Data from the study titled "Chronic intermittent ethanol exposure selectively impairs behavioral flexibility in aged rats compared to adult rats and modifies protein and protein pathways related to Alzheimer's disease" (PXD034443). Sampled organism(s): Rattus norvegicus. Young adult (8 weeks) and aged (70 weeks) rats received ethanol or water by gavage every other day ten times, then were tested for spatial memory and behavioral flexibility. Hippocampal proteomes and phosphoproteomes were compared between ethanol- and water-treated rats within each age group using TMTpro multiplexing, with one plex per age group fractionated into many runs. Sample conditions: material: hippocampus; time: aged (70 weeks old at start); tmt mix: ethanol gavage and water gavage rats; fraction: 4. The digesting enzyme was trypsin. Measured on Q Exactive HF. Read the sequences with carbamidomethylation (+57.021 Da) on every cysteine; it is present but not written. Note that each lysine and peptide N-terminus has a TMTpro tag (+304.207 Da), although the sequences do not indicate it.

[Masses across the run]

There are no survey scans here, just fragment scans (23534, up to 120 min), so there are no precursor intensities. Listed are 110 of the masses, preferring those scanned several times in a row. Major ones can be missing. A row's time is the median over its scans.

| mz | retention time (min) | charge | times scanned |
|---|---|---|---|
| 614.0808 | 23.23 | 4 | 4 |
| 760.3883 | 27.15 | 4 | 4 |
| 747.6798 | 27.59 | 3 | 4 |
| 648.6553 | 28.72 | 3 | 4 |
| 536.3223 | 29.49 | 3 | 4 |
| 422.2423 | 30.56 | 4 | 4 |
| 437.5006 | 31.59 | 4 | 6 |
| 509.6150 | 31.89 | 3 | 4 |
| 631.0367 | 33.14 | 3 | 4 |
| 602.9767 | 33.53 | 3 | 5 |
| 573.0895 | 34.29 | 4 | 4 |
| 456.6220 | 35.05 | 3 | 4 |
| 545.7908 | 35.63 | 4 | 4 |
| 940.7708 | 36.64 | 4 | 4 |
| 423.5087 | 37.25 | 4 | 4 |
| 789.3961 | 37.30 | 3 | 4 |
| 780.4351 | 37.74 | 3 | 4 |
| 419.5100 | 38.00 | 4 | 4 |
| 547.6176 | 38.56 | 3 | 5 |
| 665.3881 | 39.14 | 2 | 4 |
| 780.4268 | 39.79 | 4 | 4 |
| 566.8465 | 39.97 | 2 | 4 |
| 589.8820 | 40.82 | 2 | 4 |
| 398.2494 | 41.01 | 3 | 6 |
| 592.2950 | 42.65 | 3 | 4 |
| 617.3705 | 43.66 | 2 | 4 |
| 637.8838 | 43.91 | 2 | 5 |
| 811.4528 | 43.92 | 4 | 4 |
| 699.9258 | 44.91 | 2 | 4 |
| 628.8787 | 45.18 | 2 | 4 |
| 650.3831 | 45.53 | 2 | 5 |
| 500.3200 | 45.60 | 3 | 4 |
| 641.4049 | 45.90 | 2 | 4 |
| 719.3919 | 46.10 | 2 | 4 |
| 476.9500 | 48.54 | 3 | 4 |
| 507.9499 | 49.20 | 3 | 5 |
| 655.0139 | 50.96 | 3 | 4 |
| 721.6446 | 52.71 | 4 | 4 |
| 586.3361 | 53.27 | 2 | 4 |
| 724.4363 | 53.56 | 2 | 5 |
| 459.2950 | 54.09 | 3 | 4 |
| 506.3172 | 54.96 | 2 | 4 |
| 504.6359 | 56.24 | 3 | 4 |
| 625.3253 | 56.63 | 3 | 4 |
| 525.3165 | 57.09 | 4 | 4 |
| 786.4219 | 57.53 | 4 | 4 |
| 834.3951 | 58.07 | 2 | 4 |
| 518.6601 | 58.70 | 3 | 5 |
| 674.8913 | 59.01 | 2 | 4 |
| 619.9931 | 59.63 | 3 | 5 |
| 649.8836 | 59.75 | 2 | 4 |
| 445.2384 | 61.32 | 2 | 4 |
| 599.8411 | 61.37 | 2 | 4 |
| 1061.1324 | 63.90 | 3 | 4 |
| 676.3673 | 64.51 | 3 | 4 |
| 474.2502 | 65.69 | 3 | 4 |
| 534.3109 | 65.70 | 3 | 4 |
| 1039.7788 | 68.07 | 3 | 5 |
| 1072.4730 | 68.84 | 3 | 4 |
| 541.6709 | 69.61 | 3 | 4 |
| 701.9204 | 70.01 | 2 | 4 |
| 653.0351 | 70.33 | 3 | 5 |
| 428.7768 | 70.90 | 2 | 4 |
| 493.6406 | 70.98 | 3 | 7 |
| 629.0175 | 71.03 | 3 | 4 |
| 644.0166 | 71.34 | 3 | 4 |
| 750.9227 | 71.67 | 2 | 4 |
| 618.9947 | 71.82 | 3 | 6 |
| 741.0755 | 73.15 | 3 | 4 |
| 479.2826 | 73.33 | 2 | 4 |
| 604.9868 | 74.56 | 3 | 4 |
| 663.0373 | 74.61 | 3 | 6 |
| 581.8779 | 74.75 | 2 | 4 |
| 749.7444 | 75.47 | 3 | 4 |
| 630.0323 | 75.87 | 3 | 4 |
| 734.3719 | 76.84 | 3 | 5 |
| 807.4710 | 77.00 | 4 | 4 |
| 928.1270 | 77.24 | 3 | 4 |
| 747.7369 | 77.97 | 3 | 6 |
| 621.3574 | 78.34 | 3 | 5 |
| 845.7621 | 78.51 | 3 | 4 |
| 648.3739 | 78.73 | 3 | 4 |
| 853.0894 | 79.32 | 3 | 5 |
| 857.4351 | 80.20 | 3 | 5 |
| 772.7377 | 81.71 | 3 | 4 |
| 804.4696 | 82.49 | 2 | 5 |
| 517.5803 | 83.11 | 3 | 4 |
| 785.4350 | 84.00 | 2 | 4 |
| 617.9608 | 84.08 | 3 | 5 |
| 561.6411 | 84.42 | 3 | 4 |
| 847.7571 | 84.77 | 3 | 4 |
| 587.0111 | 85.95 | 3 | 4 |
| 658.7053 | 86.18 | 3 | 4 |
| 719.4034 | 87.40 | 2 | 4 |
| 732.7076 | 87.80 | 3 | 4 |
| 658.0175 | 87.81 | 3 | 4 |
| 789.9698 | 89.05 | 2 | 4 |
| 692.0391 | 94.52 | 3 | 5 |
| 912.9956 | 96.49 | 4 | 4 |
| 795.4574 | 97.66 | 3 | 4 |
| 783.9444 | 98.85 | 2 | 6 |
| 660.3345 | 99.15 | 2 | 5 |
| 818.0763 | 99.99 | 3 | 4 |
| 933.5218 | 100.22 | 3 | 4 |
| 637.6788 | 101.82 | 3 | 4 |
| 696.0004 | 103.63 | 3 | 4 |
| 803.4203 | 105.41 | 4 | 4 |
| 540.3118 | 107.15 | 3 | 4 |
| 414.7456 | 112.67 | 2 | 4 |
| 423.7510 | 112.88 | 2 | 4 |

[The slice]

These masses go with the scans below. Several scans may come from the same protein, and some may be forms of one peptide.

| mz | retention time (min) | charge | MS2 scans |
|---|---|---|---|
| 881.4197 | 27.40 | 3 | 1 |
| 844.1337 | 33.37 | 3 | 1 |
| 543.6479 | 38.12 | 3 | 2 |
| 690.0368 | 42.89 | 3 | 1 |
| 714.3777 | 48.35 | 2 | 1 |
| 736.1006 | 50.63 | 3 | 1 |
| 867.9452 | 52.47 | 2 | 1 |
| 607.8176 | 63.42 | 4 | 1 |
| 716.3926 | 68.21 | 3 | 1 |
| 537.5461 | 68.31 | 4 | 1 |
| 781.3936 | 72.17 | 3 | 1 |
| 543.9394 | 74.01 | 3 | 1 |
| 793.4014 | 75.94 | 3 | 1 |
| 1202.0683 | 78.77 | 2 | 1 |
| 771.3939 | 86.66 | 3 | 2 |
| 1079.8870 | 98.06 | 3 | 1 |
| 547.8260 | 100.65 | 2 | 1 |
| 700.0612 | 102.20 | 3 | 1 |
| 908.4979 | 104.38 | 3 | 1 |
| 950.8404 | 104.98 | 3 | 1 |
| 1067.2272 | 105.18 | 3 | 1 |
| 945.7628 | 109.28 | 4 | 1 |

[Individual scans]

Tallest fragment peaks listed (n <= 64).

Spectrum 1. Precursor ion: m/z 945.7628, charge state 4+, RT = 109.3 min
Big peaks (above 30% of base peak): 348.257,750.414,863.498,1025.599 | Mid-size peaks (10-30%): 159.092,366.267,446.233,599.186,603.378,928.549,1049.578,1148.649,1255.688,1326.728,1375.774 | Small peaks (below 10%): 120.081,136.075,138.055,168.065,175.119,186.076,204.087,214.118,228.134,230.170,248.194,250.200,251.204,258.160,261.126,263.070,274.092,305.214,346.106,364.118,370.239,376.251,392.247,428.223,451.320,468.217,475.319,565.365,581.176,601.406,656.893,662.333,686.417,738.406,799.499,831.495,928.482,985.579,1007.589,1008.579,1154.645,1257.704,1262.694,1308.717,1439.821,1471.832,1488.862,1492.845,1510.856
Match: AVQM[Oxidation]LWVNLIM[Oxidation]DTFASLALATEPPTESLLLR (confident)
Protein: Plasma membrane calcium-transporting ATPase 3 (Atp2b3, Q64568)
Labelled peaks:
175.119  y1
601.406  y5
831.495  y7
928.549  y8
1025.599  y9
1154.645  y10
1255.688  y11
1326.728  y12
1439.821  y13
1510.856  y14
376.251  b1
475.319  b2
603.378  b3
750.414  b4
863.498  b5
1049.578  b6
1148.649  b7
1262.694  b8
1375.774  b9
1488.862  b10
1007.589  y9-H2O
1008.579  y9-NH3
1308.717  y12-H2O
1492.845  y14-H2O
686.417  b4-CH4SO
799.499  b5-CH4SO
985.579  b6-CH4SO
1471.832  b10-NH3
348.257  a1
214.118  int VN
228.134  int VQ
261.126  int M[Oxidation]L
263.070  int M[Oxidation]D
346.106  int M[Oxidation]DT-H2O
364.118  int M[Oxidation]DT
120.081  imm(F)
159.092  imm(W)
305.214  whole tag

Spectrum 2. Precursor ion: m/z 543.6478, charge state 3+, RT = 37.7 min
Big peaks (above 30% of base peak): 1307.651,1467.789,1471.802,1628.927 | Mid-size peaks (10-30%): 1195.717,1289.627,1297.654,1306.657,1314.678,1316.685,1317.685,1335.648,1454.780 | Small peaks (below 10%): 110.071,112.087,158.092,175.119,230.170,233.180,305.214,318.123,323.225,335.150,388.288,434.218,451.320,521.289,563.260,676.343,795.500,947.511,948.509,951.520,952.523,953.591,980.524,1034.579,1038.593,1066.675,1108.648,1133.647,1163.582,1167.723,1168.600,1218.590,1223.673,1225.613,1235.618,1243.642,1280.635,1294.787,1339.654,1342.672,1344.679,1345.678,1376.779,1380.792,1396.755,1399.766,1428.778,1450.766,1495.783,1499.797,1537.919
Match: TDKLEVCR (probable)
Protein: Muscleblind-like protein 2 (Mbnl2, F2Z3T4)
Labelled peaks:
175.119  y1
335.150  y2
434.218  y3
563.260  y4
676.343  y5
1108.648  y6
1223.673  y7
521.289  b2
953.591  b3
1066.675  b4
1195.717  b5
1294.787  b6
158.092  y1-NH3
318.123  y2-NH3
1167.723  a5
1628.927  precursor
112.087  imm(R-NH3)
305.214  whole tag

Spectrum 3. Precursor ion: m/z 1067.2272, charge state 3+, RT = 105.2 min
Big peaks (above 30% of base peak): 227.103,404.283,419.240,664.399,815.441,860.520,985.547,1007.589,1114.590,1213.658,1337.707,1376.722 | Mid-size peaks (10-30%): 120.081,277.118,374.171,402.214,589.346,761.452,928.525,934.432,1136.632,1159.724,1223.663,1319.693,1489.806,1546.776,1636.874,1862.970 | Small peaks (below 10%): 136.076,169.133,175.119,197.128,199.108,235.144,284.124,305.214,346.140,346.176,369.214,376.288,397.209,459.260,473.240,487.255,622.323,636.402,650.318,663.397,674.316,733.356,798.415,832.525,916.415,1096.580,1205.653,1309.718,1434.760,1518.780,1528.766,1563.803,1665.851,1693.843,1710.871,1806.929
Match: VPYPVFESNPEFLYVEGLPEGIPFR (confident)
Protein: General transcription factor II-I (Gtf2i, Q5U2Y1)
Labelled peaks:
175.119  y1
419.240  y3
589.346  y5
815.441  y7
928.525  y8
985.547  y9
1114.590  y10
1213.658  y11
1376.722  y12
1489.806  y13
1636.874  y14
1862.970  y16
404.283  b1
664.399  b3
761.452  b4
860.520  b5
1007.589  b6
1136.632  b7
1223.663  b8
1337.707  b9
1434.760  b10
1563.803  b11
1710.871  b12
402.214  y3-NH3
798.415  y7-NH3
1096.580  y10-H2O
1205.653  b8-H2O
1319.693  b9-H2O
1546.776  b11-NH3
1693.843  b12-NH3
1806.929  b13-NH3
376.288  a1
636.402  a3
832.525  a5
1309.718  a9
169.133  int PV-CO
197.128  int PV
199.108  int PE-CO
227.103  int PE
277.118  int FE
284.124  int PEG
374.171  int PEF
397.209  int EGLP
473.240  int PVFE
487.255  int PEFL
650.318  int PEFLY
674.316  int PVFESN
733.356  int PYPVFE
120.081  imm(F)
136.076  imm(Y)
305.214  whole tag

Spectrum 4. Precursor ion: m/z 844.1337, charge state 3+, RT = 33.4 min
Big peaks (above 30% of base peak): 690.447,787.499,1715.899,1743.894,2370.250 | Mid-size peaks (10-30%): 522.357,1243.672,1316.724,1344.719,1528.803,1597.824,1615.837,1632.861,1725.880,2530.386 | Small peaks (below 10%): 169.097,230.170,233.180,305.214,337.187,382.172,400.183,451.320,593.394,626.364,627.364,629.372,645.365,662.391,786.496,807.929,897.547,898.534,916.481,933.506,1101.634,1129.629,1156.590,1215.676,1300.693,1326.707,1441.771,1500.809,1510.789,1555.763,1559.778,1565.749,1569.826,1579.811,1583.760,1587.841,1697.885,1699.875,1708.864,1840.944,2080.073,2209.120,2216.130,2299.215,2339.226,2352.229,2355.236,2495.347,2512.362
Match: NSRPSSPVNTPSSQPPAAK (confident)
Protein: ENAH, actin regulator (Enah, A0A8I6GMP8)
Labelled peaks:
451.320  y1
522.357  y2
593.394  y3
690.447  y4
787.499  y5
662.391  b3
933.506  b6
1129.629  b8
1243.672  b9
1344.719  b10
1441.771  b11
1528.803  b12
1615.837  b13
1743.894  b14
1840.944  b15
2080.073  b18
898.534  y6-NH3
645.365  b3-NH3
916.481  b6-NH3
1326.707  b10-H2O
1510.789  b12-H2O
1597.824  b13-H2O
1725.880  b14-H2O
1101.634  a8
1215.676  a9
1316.724  a10
1500.809  a12
1587.841  a13
1715.899  a14
2530.386  precursor
169.097  int PA
337.187  int PPAA
400.183  int NTPS
305.214  whole tag

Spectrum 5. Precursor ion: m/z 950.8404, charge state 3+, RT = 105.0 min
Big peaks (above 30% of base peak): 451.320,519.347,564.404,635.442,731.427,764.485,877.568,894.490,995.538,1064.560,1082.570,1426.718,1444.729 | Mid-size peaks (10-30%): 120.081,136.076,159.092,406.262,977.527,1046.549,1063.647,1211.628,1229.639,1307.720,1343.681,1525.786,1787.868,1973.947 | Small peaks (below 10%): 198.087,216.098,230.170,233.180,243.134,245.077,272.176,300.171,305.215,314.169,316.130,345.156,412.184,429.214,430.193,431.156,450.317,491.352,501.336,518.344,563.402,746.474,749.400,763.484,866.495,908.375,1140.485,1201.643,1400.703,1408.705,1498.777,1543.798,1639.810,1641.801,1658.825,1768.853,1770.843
Match: TIPDYTSFNTVDEWLEAIK (confident)
Protein: receptor protein-tyrosine kinase (Ephb2, F1MAJ0)
Labelled peaks:
451.320  y1
564.404  y2
635.442  y3
764.485  y4
877.568  y5
1063.647  y6
1307.720  y8
406.262  b1
519.347  b2
731.427  b4
894.490  b5
995.538  b6
1082.570  b7
1229.639  b8
1343.681  b9
1444.729  b10
1543.798  b11
1658.825  b12
1787.868  b13
1973.947  b14
746.474  y4-H2O
501.336  b2-H2O
977.527  b6-H2O
1064.560  b7-H2O
1211.628  b8-H2O
1426.718  b10-H2O
1525.786  b11-H2O
1641.801  b12-NH3
1770.843  b13-NH3
491.352  a2
866.495  a5
1201.643  a8
198.087  int NT-H2O
216.098  int NT
243.134  int LE
245.077  int DE
272.176  int WL-CO
300.171  int WL
314.169  int LEA
316.130  int EW
429.214  int EWL
430.193  int NTVD
431.156  int DEW
120.081  imm(F)
136.076  imm(Y)
159.092  imm(W)
305.215  whole tag

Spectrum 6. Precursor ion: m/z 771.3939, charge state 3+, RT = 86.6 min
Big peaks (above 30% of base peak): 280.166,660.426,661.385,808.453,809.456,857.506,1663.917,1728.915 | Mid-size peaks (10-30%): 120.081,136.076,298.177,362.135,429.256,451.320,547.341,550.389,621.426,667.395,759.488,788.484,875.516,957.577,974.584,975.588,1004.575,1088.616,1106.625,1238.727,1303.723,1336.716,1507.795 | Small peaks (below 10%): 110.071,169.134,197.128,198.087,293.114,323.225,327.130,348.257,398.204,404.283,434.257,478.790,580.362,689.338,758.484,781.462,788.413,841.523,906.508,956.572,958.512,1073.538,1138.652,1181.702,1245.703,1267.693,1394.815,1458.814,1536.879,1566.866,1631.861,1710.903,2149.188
Match: M[Oxidation]NGFIDQIDGIVHFETR (probable)
Protein: COP9 signalosome complex subunit 4 (Cops4, Q68FS2)
Labelled peaks:
689.338  y5
788.413  y6
958.512  y8
1073.538  y9
110.071  imm(H)
120.081  imm(F)

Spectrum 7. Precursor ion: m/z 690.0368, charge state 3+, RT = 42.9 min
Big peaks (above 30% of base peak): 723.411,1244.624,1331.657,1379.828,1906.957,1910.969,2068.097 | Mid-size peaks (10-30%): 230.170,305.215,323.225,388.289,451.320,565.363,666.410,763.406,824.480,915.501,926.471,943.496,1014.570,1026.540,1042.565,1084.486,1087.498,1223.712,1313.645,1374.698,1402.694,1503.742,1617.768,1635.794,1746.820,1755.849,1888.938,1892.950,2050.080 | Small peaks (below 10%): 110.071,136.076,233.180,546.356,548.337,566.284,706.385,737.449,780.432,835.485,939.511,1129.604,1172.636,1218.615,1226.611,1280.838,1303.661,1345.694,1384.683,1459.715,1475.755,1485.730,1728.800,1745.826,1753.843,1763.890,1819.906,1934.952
Match: RFDGYVSDSATNK (confident)
Protein: Long-chain fatty acid transport protein 1 (Slc27a1, P97849)
Labelled peaks:
451.320  y1
565.363  y2
666.410  y3
737.449  y4
824.480  y5
939.511  y6
1026.540  y7
1345.694  y10
723.411  b3
780.432  b4
943.496  b5
1042.565  b6
1129.604  b7
1244.624  b8
1331.657  b9
1402.694  b10
1503.742  b11
548.337  y2-NH3
706.385  b3-NH3
763.406  b4-NH3
926.471  b5-NH3
1226.611  b8-H2O
1313.645  b9-H2O
1384.683  b10-H2O
1485.730  b11-H2O
915.501  a5
1014.570  a6
1303.661  a9
1374.698  a10
1475.755  a11
2068.097  precursor
136.076  imm(Y)
305.215  whole tag

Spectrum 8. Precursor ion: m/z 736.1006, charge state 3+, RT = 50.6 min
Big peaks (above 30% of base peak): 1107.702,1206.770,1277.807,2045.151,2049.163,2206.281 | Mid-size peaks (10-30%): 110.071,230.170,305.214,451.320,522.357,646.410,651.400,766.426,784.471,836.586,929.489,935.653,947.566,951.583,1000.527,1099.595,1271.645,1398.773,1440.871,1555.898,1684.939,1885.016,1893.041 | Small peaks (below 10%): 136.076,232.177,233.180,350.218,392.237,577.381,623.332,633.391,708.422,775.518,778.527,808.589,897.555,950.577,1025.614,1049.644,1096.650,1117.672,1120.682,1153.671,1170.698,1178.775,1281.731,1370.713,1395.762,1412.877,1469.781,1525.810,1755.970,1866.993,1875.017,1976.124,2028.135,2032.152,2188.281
Match: KVVGDVAYDEAK (confident)
Protein: C-1-tetrahydrofolate synthase, cytoplasmic (Mthfd1, P27653)
Labelled peaks:
451.320  y1
522.357  y2
651.400  y3
766.426  y4
929.489  y5
1000.527  y6
1099.595  y7
1271.645  y9
1370.713  y10
1469.781  y11
836.586  b2
935.653  b3
1107.702  b5
1206.770  b6
1277.807  b7
1440.871  b8
1555.898  b9
1684.939  b10
1755.970  b11
633.391  y3-H2O
808.589  a2
1178.775  a6
1412.877  a8
2206.281  precursor
136.076  imm(Y)
305.214  whole tag

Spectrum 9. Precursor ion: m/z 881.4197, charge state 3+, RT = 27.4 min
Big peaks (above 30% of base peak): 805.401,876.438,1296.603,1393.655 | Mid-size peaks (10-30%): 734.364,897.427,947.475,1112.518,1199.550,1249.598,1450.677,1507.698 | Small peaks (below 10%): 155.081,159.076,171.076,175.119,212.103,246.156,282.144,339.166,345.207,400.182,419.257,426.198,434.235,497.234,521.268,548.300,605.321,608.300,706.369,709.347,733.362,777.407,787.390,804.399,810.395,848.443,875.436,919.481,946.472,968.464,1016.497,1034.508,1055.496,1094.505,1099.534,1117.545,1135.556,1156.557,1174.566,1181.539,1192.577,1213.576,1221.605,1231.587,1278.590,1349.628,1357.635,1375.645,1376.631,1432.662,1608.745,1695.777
Match: NEGEAAASTGGPPSGSASTTSSSTAR (confident)
Protein: Cyclin-dependent kinase 5 activator (Cdk5r2, A6JVW4)
Labelled peaks:
175.119  y1
246.156  y2
434.235  y4
521.268  y5
608.300  y6
709.347  y7
810.395  y8
897.427  y9
968.464  y10
1055.496  y11
1112.518  y12
1199.550  y13
1296.603  y14
1393.655  y15
1450.677  y16
1507.698  y17
1608.745  y18
1695.777  y19
419.257  b1
548.300  b2
605.321  b3
734.364  b4
805.401  b5
876.438  b6
947.475  b7
1034.508  b8
1135.556  b9
1192.577  b10
1249.598  b11
1094.505  y12-H2O
1181.539  y13-H2O
1278.590  y14-H2O
1375.645  y15-H2O
1376.631  y15-NH3
1432.662  y16-H2O
787.390  b5-H2O
1016.497  b8-H2O
1117.545  b9-H2O
1174.566  b10-H2O
1231.587  b11-H2O
706.369  a4
777.407  a5
848.443  a6
919.481  a7
1221.605  a11
155.081  int GP
159.076  int AS
212.103  int GGP
282.144  int PPS
339.166  int GPPS
400.182  int PSGSA
426.198  int PPSGS
497.234  int PPSGSA

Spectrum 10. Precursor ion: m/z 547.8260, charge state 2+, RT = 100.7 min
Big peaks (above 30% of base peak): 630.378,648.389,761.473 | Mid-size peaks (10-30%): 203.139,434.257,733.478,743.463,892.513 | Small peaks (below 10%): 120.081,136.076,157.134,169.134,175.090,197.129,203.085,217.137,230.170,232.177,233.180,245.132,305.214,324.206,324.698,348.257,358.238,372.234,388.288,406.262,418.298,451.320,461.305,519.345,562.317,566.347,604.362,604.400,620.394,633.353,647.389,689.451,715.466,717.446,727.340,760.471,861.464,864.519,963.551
Match: ELTLMAL (probable)
Protein: NADH-ubiquinone oxidoreductase chain 4 (Mt-nd4, P05508)
Labelled peaks:
203.139  y2
434.257  b1
648.389  b3
761.473  b4
892.513  b5
963.551  b6
630.378  b3-H2O
743.463  b4-H2O
406.262  a1
519.345  a2
620.394  a3
733.478  a4
864.519  a5
175.090  int MA-CO
203.085  int MA
217.137  int LM-CO
245.132  int LM
305.214  whole tag

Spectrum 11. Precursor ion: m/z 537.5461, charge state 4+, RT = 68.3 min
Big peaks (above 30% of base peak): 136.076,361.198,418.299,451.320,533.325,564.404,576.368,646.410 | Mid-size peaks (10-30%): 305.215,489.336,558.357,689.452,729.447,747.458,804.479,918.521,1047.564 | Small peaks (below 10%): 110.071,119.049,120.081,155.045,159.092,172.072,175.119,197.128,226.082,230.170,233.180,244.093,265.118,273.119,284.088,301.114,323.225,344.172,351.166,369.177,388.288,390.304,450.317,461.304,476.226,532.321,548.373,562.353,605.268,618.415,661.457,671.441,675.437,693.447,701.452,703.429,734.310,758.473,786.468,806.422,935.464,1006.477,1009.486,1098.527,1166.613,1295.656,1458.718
Match: LASIYEKEEDWR (confident)
Protein: COP9 signalosome complex subunit 4 (Cops4, Q68FS2)
Labelled peaks:
175.119  y1
361.198  y2
476.226  y3
605.268  y4
734.310  y5
1166.613  y6
1295.656  y7
1458.718  y8
418.299  b1
489.336  b2
576.368  b3
689.452  b4
344.172  y2-NH3
558.357  b3-H2O
671.441  b4-H2O
390.304  a1
548.373  a3
661.457  a4
806.422  int KEED
136.076  imm(Y)
159.092  imm(W)
305.215  whole tag

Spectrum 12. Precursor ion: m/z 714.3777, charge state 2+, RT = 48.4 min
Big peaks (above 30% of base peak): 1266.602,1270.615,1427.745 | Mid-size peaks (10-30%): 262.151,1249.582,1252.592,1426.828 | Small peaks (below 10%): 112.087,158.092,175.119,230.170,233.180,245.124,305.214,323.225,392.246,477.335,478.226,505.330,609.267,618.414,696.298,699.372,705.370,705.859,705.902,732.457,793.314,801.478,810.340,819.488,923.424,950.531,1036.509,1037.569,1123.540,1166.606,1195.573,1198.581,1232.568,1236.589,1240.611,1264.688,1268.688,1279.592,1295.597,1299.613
Match: SIINSMSESR (confident)
Protein: Intraflagellar transport protein 22 homolog (Ift22, Q5FVJ7)
Labelled peaks:
175.119  y1
262.151  y2
478.226  y4
609.267  y5
696.298  y6
810.340  y7
923.424  y8
1036.509  y9
392.246  b1
505.330  b2
618.414  b3
732.457  b4
819.488  b5
950.531  b6
1037.569  b7
1166.606  b8
158.092  y1-NH3
245.124  y2-NH3
793.314  y7-NH3
801.478  b5-H2O
477.335  a2
705.370  precursor-H2O++
705.859  precursor-NH3++
1427.745  precursor
112.087  imm(R-NH3)
305.214  whole tag

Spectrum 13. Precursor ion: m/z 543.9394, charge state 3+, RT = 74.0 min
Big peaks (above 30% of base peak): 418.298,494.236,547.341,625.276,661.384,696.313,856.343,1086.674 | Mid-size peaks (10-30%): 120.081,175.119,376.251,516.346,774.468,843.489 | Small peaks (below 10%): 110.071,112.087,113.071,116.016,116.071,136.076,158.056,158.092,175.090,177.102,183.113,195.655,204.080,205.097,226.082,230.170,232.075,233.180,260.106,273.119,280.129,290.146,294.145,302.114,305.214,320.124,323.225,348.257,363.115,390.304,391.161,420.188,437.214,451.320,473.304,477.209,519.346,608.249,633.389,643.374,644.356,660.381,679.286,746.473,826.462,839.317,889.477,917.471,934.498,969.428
Match: IENLCAMGFDR (confident)
Protein: Ubiquitin-conjugating enzyme E2 K (Ube2k, A0A8I6A356)
Labelled peaks:
175.119  y1
290.146  y2
437.214  y3
494.236  y4
625.276  y5
696.313  y6
856.343  y7
969.428  y8
418.298  b1
547.341  b2
661.384  b3
774.468  b4
934.498  b5
158.092  y1-NH3
273.119  y2-NH3
420.188  y3-NH3
477.209  y4-NH3
608.249  y5-NH3
679.286  y6-NH3
839.317  y7-NH3
643.374  b3-H2O
644.356  b3-NH3
917.471  b5-NH3
390.304  a1
519.346  a2
633.389  a3
746.473  a4
177.102  int GF-CO
204.080  int CA-CO
205.097  int GF
232.075  int CA
260.106  int AMG
320.124  int GFD
363.115  int CAM
112.087  imm(R-NH3)
120.081  imm(F)
305.214  whole tag

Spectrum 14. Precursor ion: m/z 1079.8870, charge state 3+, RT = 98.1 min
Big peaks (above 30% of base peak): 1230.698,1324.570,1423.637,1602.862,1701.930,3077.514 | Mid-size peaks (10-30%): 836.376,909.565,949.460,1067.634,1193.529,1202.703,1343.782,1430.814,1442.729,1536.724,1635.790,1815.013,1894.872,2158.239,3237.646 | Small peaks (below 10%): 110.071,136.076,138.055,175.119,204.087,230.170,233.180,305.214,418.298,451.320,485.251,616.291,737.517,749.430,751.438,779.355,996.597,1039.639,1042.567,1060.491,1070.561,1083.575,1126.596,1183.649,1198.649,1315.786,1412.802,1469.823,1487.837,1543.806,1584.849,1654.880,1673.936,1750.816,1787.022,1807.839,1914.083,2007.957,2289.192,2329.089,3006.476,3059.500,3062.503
Match: KGDSAYLSGDVLVMDELGYMYFR (confident)
Protein: Long-chain fatty acid transport protein 1 (Slc27a1, P97849)
Labelled peaks:
175.119  y1
485.251  y3
616.291  y4
779.355  y5
836.376  y6
949.460  y7
1193.529  y9
1324.570  y10
1423.637  y11
1536.724  y12
1635.790  y13
1750.816  y14
1807.839  y15
1894.872  y16
2007.957  y17
2329.089  y20
737.517  b1
909.565  b3
996.597  b4
1067.634  b5
1230.698  b6
1343.782  b7
1430.814  b8
1487.837  b9
1602.862  b10
1701.930  b11
1815.013  b12
1914.083  b13
2289.192  b16
1060.491  y8-H2O
1412.802  b8-H2O
1469.823  b9-H2O
1584.849  b10-H2O
1039.639  a5
1202.703  a6
1315.786  a7
1673.936  a11
1787.022  a12
3237.646  precursor
136.076  imm(Y)
305.214  whole tag

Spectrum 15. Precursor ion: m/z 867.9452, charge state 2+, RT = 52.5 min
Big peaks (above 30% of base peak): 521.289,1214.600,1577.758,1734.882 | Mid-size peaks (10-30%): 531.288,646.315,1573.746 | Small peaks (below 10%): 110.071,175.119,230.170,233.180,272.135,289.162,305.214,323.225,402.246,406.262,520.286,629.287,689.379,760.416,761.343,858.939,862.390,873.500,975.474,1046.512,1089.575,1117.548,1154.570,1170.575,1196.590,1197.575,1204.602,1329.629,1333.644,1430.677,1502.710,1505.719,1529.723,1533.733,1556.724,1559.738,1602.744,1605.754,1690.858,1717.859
Match: TDPAALTDDEINR (confident)
Protein: C-1-tetrahydrofolate synthase, cytoplasmic (Mthfd1, P27653)
Labelled peaks:
175.119  y1
289.162  y2
402.246  y3
531.288  y4
646.315  y5
761.343  y6
862.390  y7
975.474  y8
1046.512  y9
1117.548  y10
1214.600  y11
1329.629  y12
406.262  b1
521.289  b2
689.379  b4
760.416  b5
873.500  b6
1089.575  b8
1204.602  b9
1333.644  b10
272.135  y2-NH3
629.287  y5-NH3
1196.590  y11-H2O
1197.575  y11-NH3
858.939  precursor-H2O++
1734.882  precursor
305.214  whole tag

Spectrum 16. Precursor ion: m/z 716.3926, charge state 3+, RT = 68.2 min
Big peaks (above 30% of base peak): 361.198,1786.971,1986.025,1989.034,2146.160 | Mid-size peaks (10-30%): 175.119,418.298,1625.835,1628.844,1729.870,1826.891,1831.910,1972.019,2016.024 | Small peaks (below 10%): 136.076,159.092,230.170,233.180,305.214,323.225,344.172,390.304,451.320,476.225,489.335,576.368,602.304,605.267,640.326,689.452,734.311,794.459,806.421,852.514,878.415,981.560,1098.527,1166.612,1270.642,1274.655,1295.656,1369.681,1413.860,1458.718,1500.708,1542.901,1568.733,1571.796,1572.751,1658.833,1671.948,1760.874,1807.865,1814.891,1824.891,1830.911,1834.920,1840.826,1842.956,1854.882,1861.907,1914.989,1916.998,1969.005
Same neutral mass as scan 11, in a different charge state and at about the same time. Shared peaks include that scan's y1, y2, y3, y4, y5, y6, y7 and y8.
Match: LASIYEKEEDWR (confident)
Protein: COP9 signalosome complex subunit 4 (Cops4, Q68FS2)
Labelled peaks:
175.119  y1
361.198  y2
476.225  y3
605.267  y4
734.311  y5
1166.612  y6
1295.656  y7
1458.718  y8
1571.796  y9
1658.833  y10
1729.870  y11
418.298  b1
489.335  b2
576.368  b3
689.452  b4
852.514  b5
981.560  b6
1413.860  b7
1542.901  b8
1671.948  b9
1786.971  b10
344.172  y2-NH3
390.304  a1
806.421  int KEED
136.076  imm(Y)
159.092  imm(W)
305.214  whole tag

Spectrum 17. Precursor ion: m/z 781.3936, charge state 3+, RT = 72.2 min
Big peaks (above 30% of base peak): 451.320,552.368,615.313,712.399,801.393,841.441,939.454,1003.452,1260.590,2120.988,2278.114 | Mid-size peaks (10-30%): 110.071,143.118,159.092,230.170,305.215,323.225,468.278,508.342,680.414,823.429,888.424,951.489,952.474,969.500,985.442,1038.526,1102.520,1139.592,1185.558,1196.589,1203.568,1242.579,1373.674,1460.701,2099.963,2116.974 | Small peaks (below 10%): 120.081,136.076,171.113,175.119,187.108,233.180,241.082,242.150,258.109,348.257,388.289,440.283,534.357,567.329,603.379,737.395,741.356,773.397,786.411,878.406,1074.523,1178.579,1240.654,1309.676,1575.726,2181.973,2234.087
Match: YM[Oxidation]WSDVTGLQECTK (confident)
Protein: Tectonin beta-propeller repeat-containing protein 1 (Tecpr1, Q3ZBA0)
Labelled peaks:
451.320  y1
552.368  y2
712.399  y3
841.441  y4
969.500  y5
1240.654  y8
468.278  b1
615.313  b2
801.393  b3
888.424  b4
1003.452  b5
1102.520  b6
1203.568  b7
1260.590  b8
1373.674  b9
534.357  y2-H2O
823.429  y4-H2O
951.489  y5-H2O
952.474  y5-NH3
737.395  b3-CH4SO
939.454  b5-CH4SO
985.442  b5-H2O
1038.526  b6-CH4SO
1185.558  b7-H2O
1196.589  b8-CH4SO
1242.579  b8-H2O
1309.676  b9-CH4SO
440.283  a1
773.397  a3
1074.523  a6
143.118  int GL-CO
171.113  int GL
242.150  int LQ
258.109  int QE
136.076  imm(Y)
159.092  imm(W)
305.215  whole tag

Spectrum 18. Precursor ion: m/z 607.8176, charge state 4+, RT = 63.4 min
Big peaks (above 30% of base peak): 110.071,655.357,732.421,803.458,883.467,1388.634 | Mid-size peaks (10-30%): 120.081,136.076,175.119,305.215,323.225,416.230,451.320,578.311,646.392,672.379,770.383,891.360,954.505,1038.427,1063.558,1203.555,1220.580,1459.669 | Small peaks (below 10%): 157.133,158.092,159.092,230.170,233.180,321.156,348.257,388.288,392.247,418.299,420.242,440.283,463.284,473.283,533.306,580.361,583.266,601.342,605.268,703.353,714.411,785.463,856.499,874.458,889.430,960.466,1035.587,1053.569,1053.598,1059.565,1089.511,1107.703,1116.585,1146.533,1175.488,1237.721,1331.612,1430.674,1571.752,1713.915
Match: CTHWAEGGQGALALAQAVQR (confident)
Protein: C-1-tetrahydrofolate synthase, cytoplasmic (Mthfd1, P27653)
Labelled peaks:
175.119  y1
473.283  y4
601.342  y5
672.379  y6
785.463  y7
856.499  y8
703.353  b3
889.430  b4
960.466  b5
1089.511  b6
1146.533  b7
1203.555  b8
1331.612  b9
1388.634  b10
1459.669  b11
158.092  y1-NH3
655.357  y6-NH3
420.242  y8-NH3++
110.071  imm(H)
159.092  imm(W)
305.215  whole tag

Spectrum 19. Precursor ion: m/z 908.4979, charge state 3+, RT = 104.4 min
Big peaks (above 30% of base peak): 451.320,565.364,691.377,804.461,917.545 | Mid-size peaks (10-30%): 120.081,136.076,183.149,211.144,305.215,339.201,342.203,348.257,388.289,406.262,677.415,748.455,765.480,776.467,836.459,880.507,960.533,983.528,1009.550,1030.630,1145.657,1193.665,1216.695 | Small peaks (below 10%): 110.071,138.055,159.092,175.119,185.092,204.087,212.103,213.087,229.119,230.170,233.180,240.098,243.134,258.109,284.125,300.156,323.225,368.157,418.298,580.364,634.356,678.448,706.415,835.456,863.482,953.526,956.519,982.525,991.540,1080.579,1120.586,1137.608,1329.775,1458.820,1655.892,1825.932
Match: TPMGIILDALEQQEDSINK (confident)
Protein: PRA1 family protein 3 (Arl6ip5, Q9ES40)
Labelled peaks:
451.320  y1
565.364  y2
678.448  y3
765.480  y4
880.507  y5
1009.550  y6
1137.608  y7
406.262  b1
634.356  b3
691.377  b4
804.461  b5
917.545  b6
1030.630  b7
1145.657  b8
1216.695  b9
1329.775  b10
1458.820  b11
748.455  y4-NH3
863.482  y5-NH3
991.540  y6-H2O
1120.586  y7-NH3
776.467  a5
229.119  int LD
240.098  int EQ-H2O
243.134  int LE
258.109  int EQ
300.156  int LDA
342.203  int ILD
305.215  whole tag

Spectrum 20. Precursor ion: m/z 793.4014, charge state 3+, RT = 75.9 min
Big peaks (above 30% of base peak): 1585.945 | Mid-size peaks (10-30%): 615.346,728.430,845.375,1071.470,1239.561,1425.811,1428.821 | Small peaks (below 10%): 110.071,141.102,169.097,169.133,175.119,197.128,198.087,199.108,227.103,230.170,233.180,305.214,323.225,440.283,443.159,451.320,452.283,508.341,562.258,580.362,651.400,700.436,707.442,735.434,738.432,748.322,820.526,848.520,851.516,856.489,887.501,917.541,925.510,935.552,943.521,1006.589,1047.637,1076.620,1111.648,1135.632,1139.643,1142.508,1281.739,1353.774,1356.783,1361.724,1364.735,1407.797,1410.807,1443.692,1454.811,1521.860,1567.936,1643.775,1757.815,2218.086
Match: FYIQSPVPAPEPGENTGDR (confident)
Protein: Laminin subunit alpha-5 (Lama5, F1MAN8)
Labelled peaks:
175.119  y1
562.258  y5
748.322  y7
845.375  y8
1071.470  y10
1142.508  y11
1239.561  y12
452.283  b1
615.346  b2
728.430  b3
856.489  b4
943.521  b5
1139.643  b7
925.510  b5-H2O
700.436  a3
1111.648  a7
305.214  whole tag

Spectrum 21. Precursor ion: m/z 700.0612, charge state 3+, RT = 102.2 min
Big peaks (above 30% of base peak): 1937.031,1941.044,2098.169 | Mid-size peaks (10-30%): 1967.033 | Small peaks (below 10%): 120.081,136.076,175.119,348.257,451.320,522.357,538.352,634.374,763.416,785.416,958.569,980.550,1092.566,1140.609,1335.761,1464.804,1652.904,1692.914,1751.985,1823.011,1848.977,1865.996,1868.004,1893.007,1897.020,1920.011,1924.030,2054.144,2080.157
Match: TVEELLETGLIQVATR and a sodium ion in place of a proton (+21.982 Da), position not fixed by the fragments (possible)
Protein: Kinectin 1 (Ktn1, A0A8I6A4W2), if the peptide is right
Labelled peaks:
175.119  y1
958.569  y9
1335.761  y12
1464.804  y13
1692.914  y15
634.374  b3
763.416  b4
1140.609  b7
1652.904  b12
1751.985  b13
1823.011  b14
1092.566  y10-NH3
2098.169  precursor

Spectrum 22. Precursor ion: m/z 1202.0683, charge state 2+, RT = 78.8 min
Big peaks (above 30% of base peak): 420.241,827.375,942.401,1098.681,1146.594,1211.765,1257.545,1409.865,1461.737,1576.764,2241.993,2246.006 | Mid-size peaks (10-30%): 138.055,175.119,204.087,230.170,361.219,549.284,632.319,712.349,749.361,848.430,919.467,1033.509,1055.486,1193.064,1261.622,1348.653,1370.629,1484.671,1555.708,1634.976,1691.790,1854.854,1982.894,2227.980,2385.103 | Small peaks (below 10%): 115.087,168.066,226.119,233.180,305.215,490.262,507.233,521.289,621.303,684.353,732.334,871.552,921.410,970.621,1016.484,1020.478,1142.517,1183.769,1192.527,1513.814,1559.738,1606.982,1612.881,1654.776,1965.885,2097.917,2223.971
Match: DEYDDLSDLNAVQMESVR (confident)
Protein: Membrane-associated progesterone receptor component 2 (Pgrmc2, Q5XIU9)
Labelled peaks:
175.119  y1
361.219  y3
490.262  y4
621.303  y5
749.361  y6
848.430  y7
919.467  y8
1033.509  y9
1146.594  y10
1261.622  y11
1348.653  y12
1461.737  y13
1576.764  y14
1691.790  y15
1854.854  y16
420.241  b1
549.284  b2
712.349  b3
827.375  b4
942.401  b5
1055.486  b6
1142.517  b7
1257.545  b8
1370.629  b9
1484.671  b10
1555.708  b11
1654.776  b12
732.334  y6-NH3
1016.484  y9-NH3
1559.738  y14-NH3
1965.885  y17-H2O
521.289  a2
684.353  a3
1193.064  precursor-H2O++
305.215  whole tag

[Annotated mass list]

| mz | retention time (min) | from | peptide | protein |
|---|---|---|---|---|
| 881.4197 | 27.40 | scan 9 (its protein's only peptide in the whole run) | NEGEAAASTGGPPSGSASTTSSSTAR | Cdk5r2 (rests on one peptide) |
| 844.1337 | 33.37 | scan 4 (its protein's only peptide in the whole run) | NSRPSSPVNTPSSQPPAAK | Enah (rests on one peptide) |
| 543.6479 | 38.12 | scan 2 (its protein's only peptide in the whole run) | TDKLEVCR | Mbnl2 (rests on one peptide) |
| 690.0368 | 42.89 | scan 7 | RFDGYVSDSATNK | Slc27a1 |
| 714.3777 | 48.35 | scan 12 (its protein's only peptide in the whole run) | SIINSMSESR | Ift22 (rests on one peptide) |
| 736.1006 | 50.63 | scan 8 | KVVGDVAYDEAK | Mthfd1 |
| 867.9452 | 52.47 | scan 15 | TDPAALTDDEINR | Mthfd1 |
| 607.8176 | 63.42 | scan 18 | CTHWAEGGQGALALAQAVQR | Mthfd1 |
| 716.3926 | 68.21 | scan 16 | LASIYEKEEDWR | Cops4 |
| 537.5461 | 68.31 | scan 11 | LASIYEKEEDWR | Cops4 |
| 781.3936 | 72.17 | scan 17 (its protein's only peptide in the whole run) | YM[Oxidation]WSDVTGLQECTK | Tecpr1 (rests on one peptide) |
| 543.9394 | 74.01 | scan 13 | IENLCAMGFDR | Ube2k |
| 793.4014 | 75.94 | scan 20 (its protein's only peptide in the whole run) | FYIQSPVPAPEPGENTGDR | Lama5 (rests on one peptide) |
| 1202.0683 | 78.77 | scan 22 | DEYDDLSDLNAVQMESVR | Pgrmc2 |
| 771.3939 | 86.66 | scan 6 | M[Oxidation]NGFIDQIDGIVHFETR | Cops4 |
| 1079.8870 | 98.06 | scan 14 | KGDSAYLSGDVLVMDELGYMYFR | Slc27a1 |
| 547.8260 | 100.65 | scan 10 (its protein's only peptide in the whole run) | ELTLMAL | Mt-nd4 (rests on one peptide) |
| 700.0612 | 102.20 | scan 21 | TVEELLETGLIQVATR with a sodium ion in place of a proton (+21.982 Da); the site is not settled (only a guess) | Ktn1, if the peptide is right |
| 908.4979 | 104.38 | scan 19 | TPMGIILDALEQQEDSINK | Arl6ip5 |
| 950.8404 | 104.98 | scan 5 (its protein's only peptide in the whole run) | TIPDYTSFNTVDEWLEAIK | Ephb2 (rests on one peptide) |
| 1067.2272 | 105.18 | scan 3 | VPYPVFESNPEFLYVEGLPEGIPFR | Gtf2i |
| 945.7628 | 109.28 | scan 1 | AVQM[Oxidation]LWVNLIM[Oxidation]DTFASLALATEPPTESLLLR | Atp2b3 |

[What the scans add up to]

- Scans 6, 11 and 16: 2 peptides of COP9 signalosome complex subunit 4 (Cops4, Q68FS2). These scans cover residues 110-121 and 348-364 of its 406 residues.
- Scans 7 and 14: 2 peptides of Long-chain fatty acid transport protein 1 (Slc27a1, P97849). These scans cover residues 462-474 and 483-505 of its 646 residues.
- Scans 8, 15 and 18: 3 peptides of C-1-tetrahydrofolate synthase, cytoplasmic (Mthfd1, P27653). These scans cover residues 251-262, 505-517 and 785-804 of its 935 residues.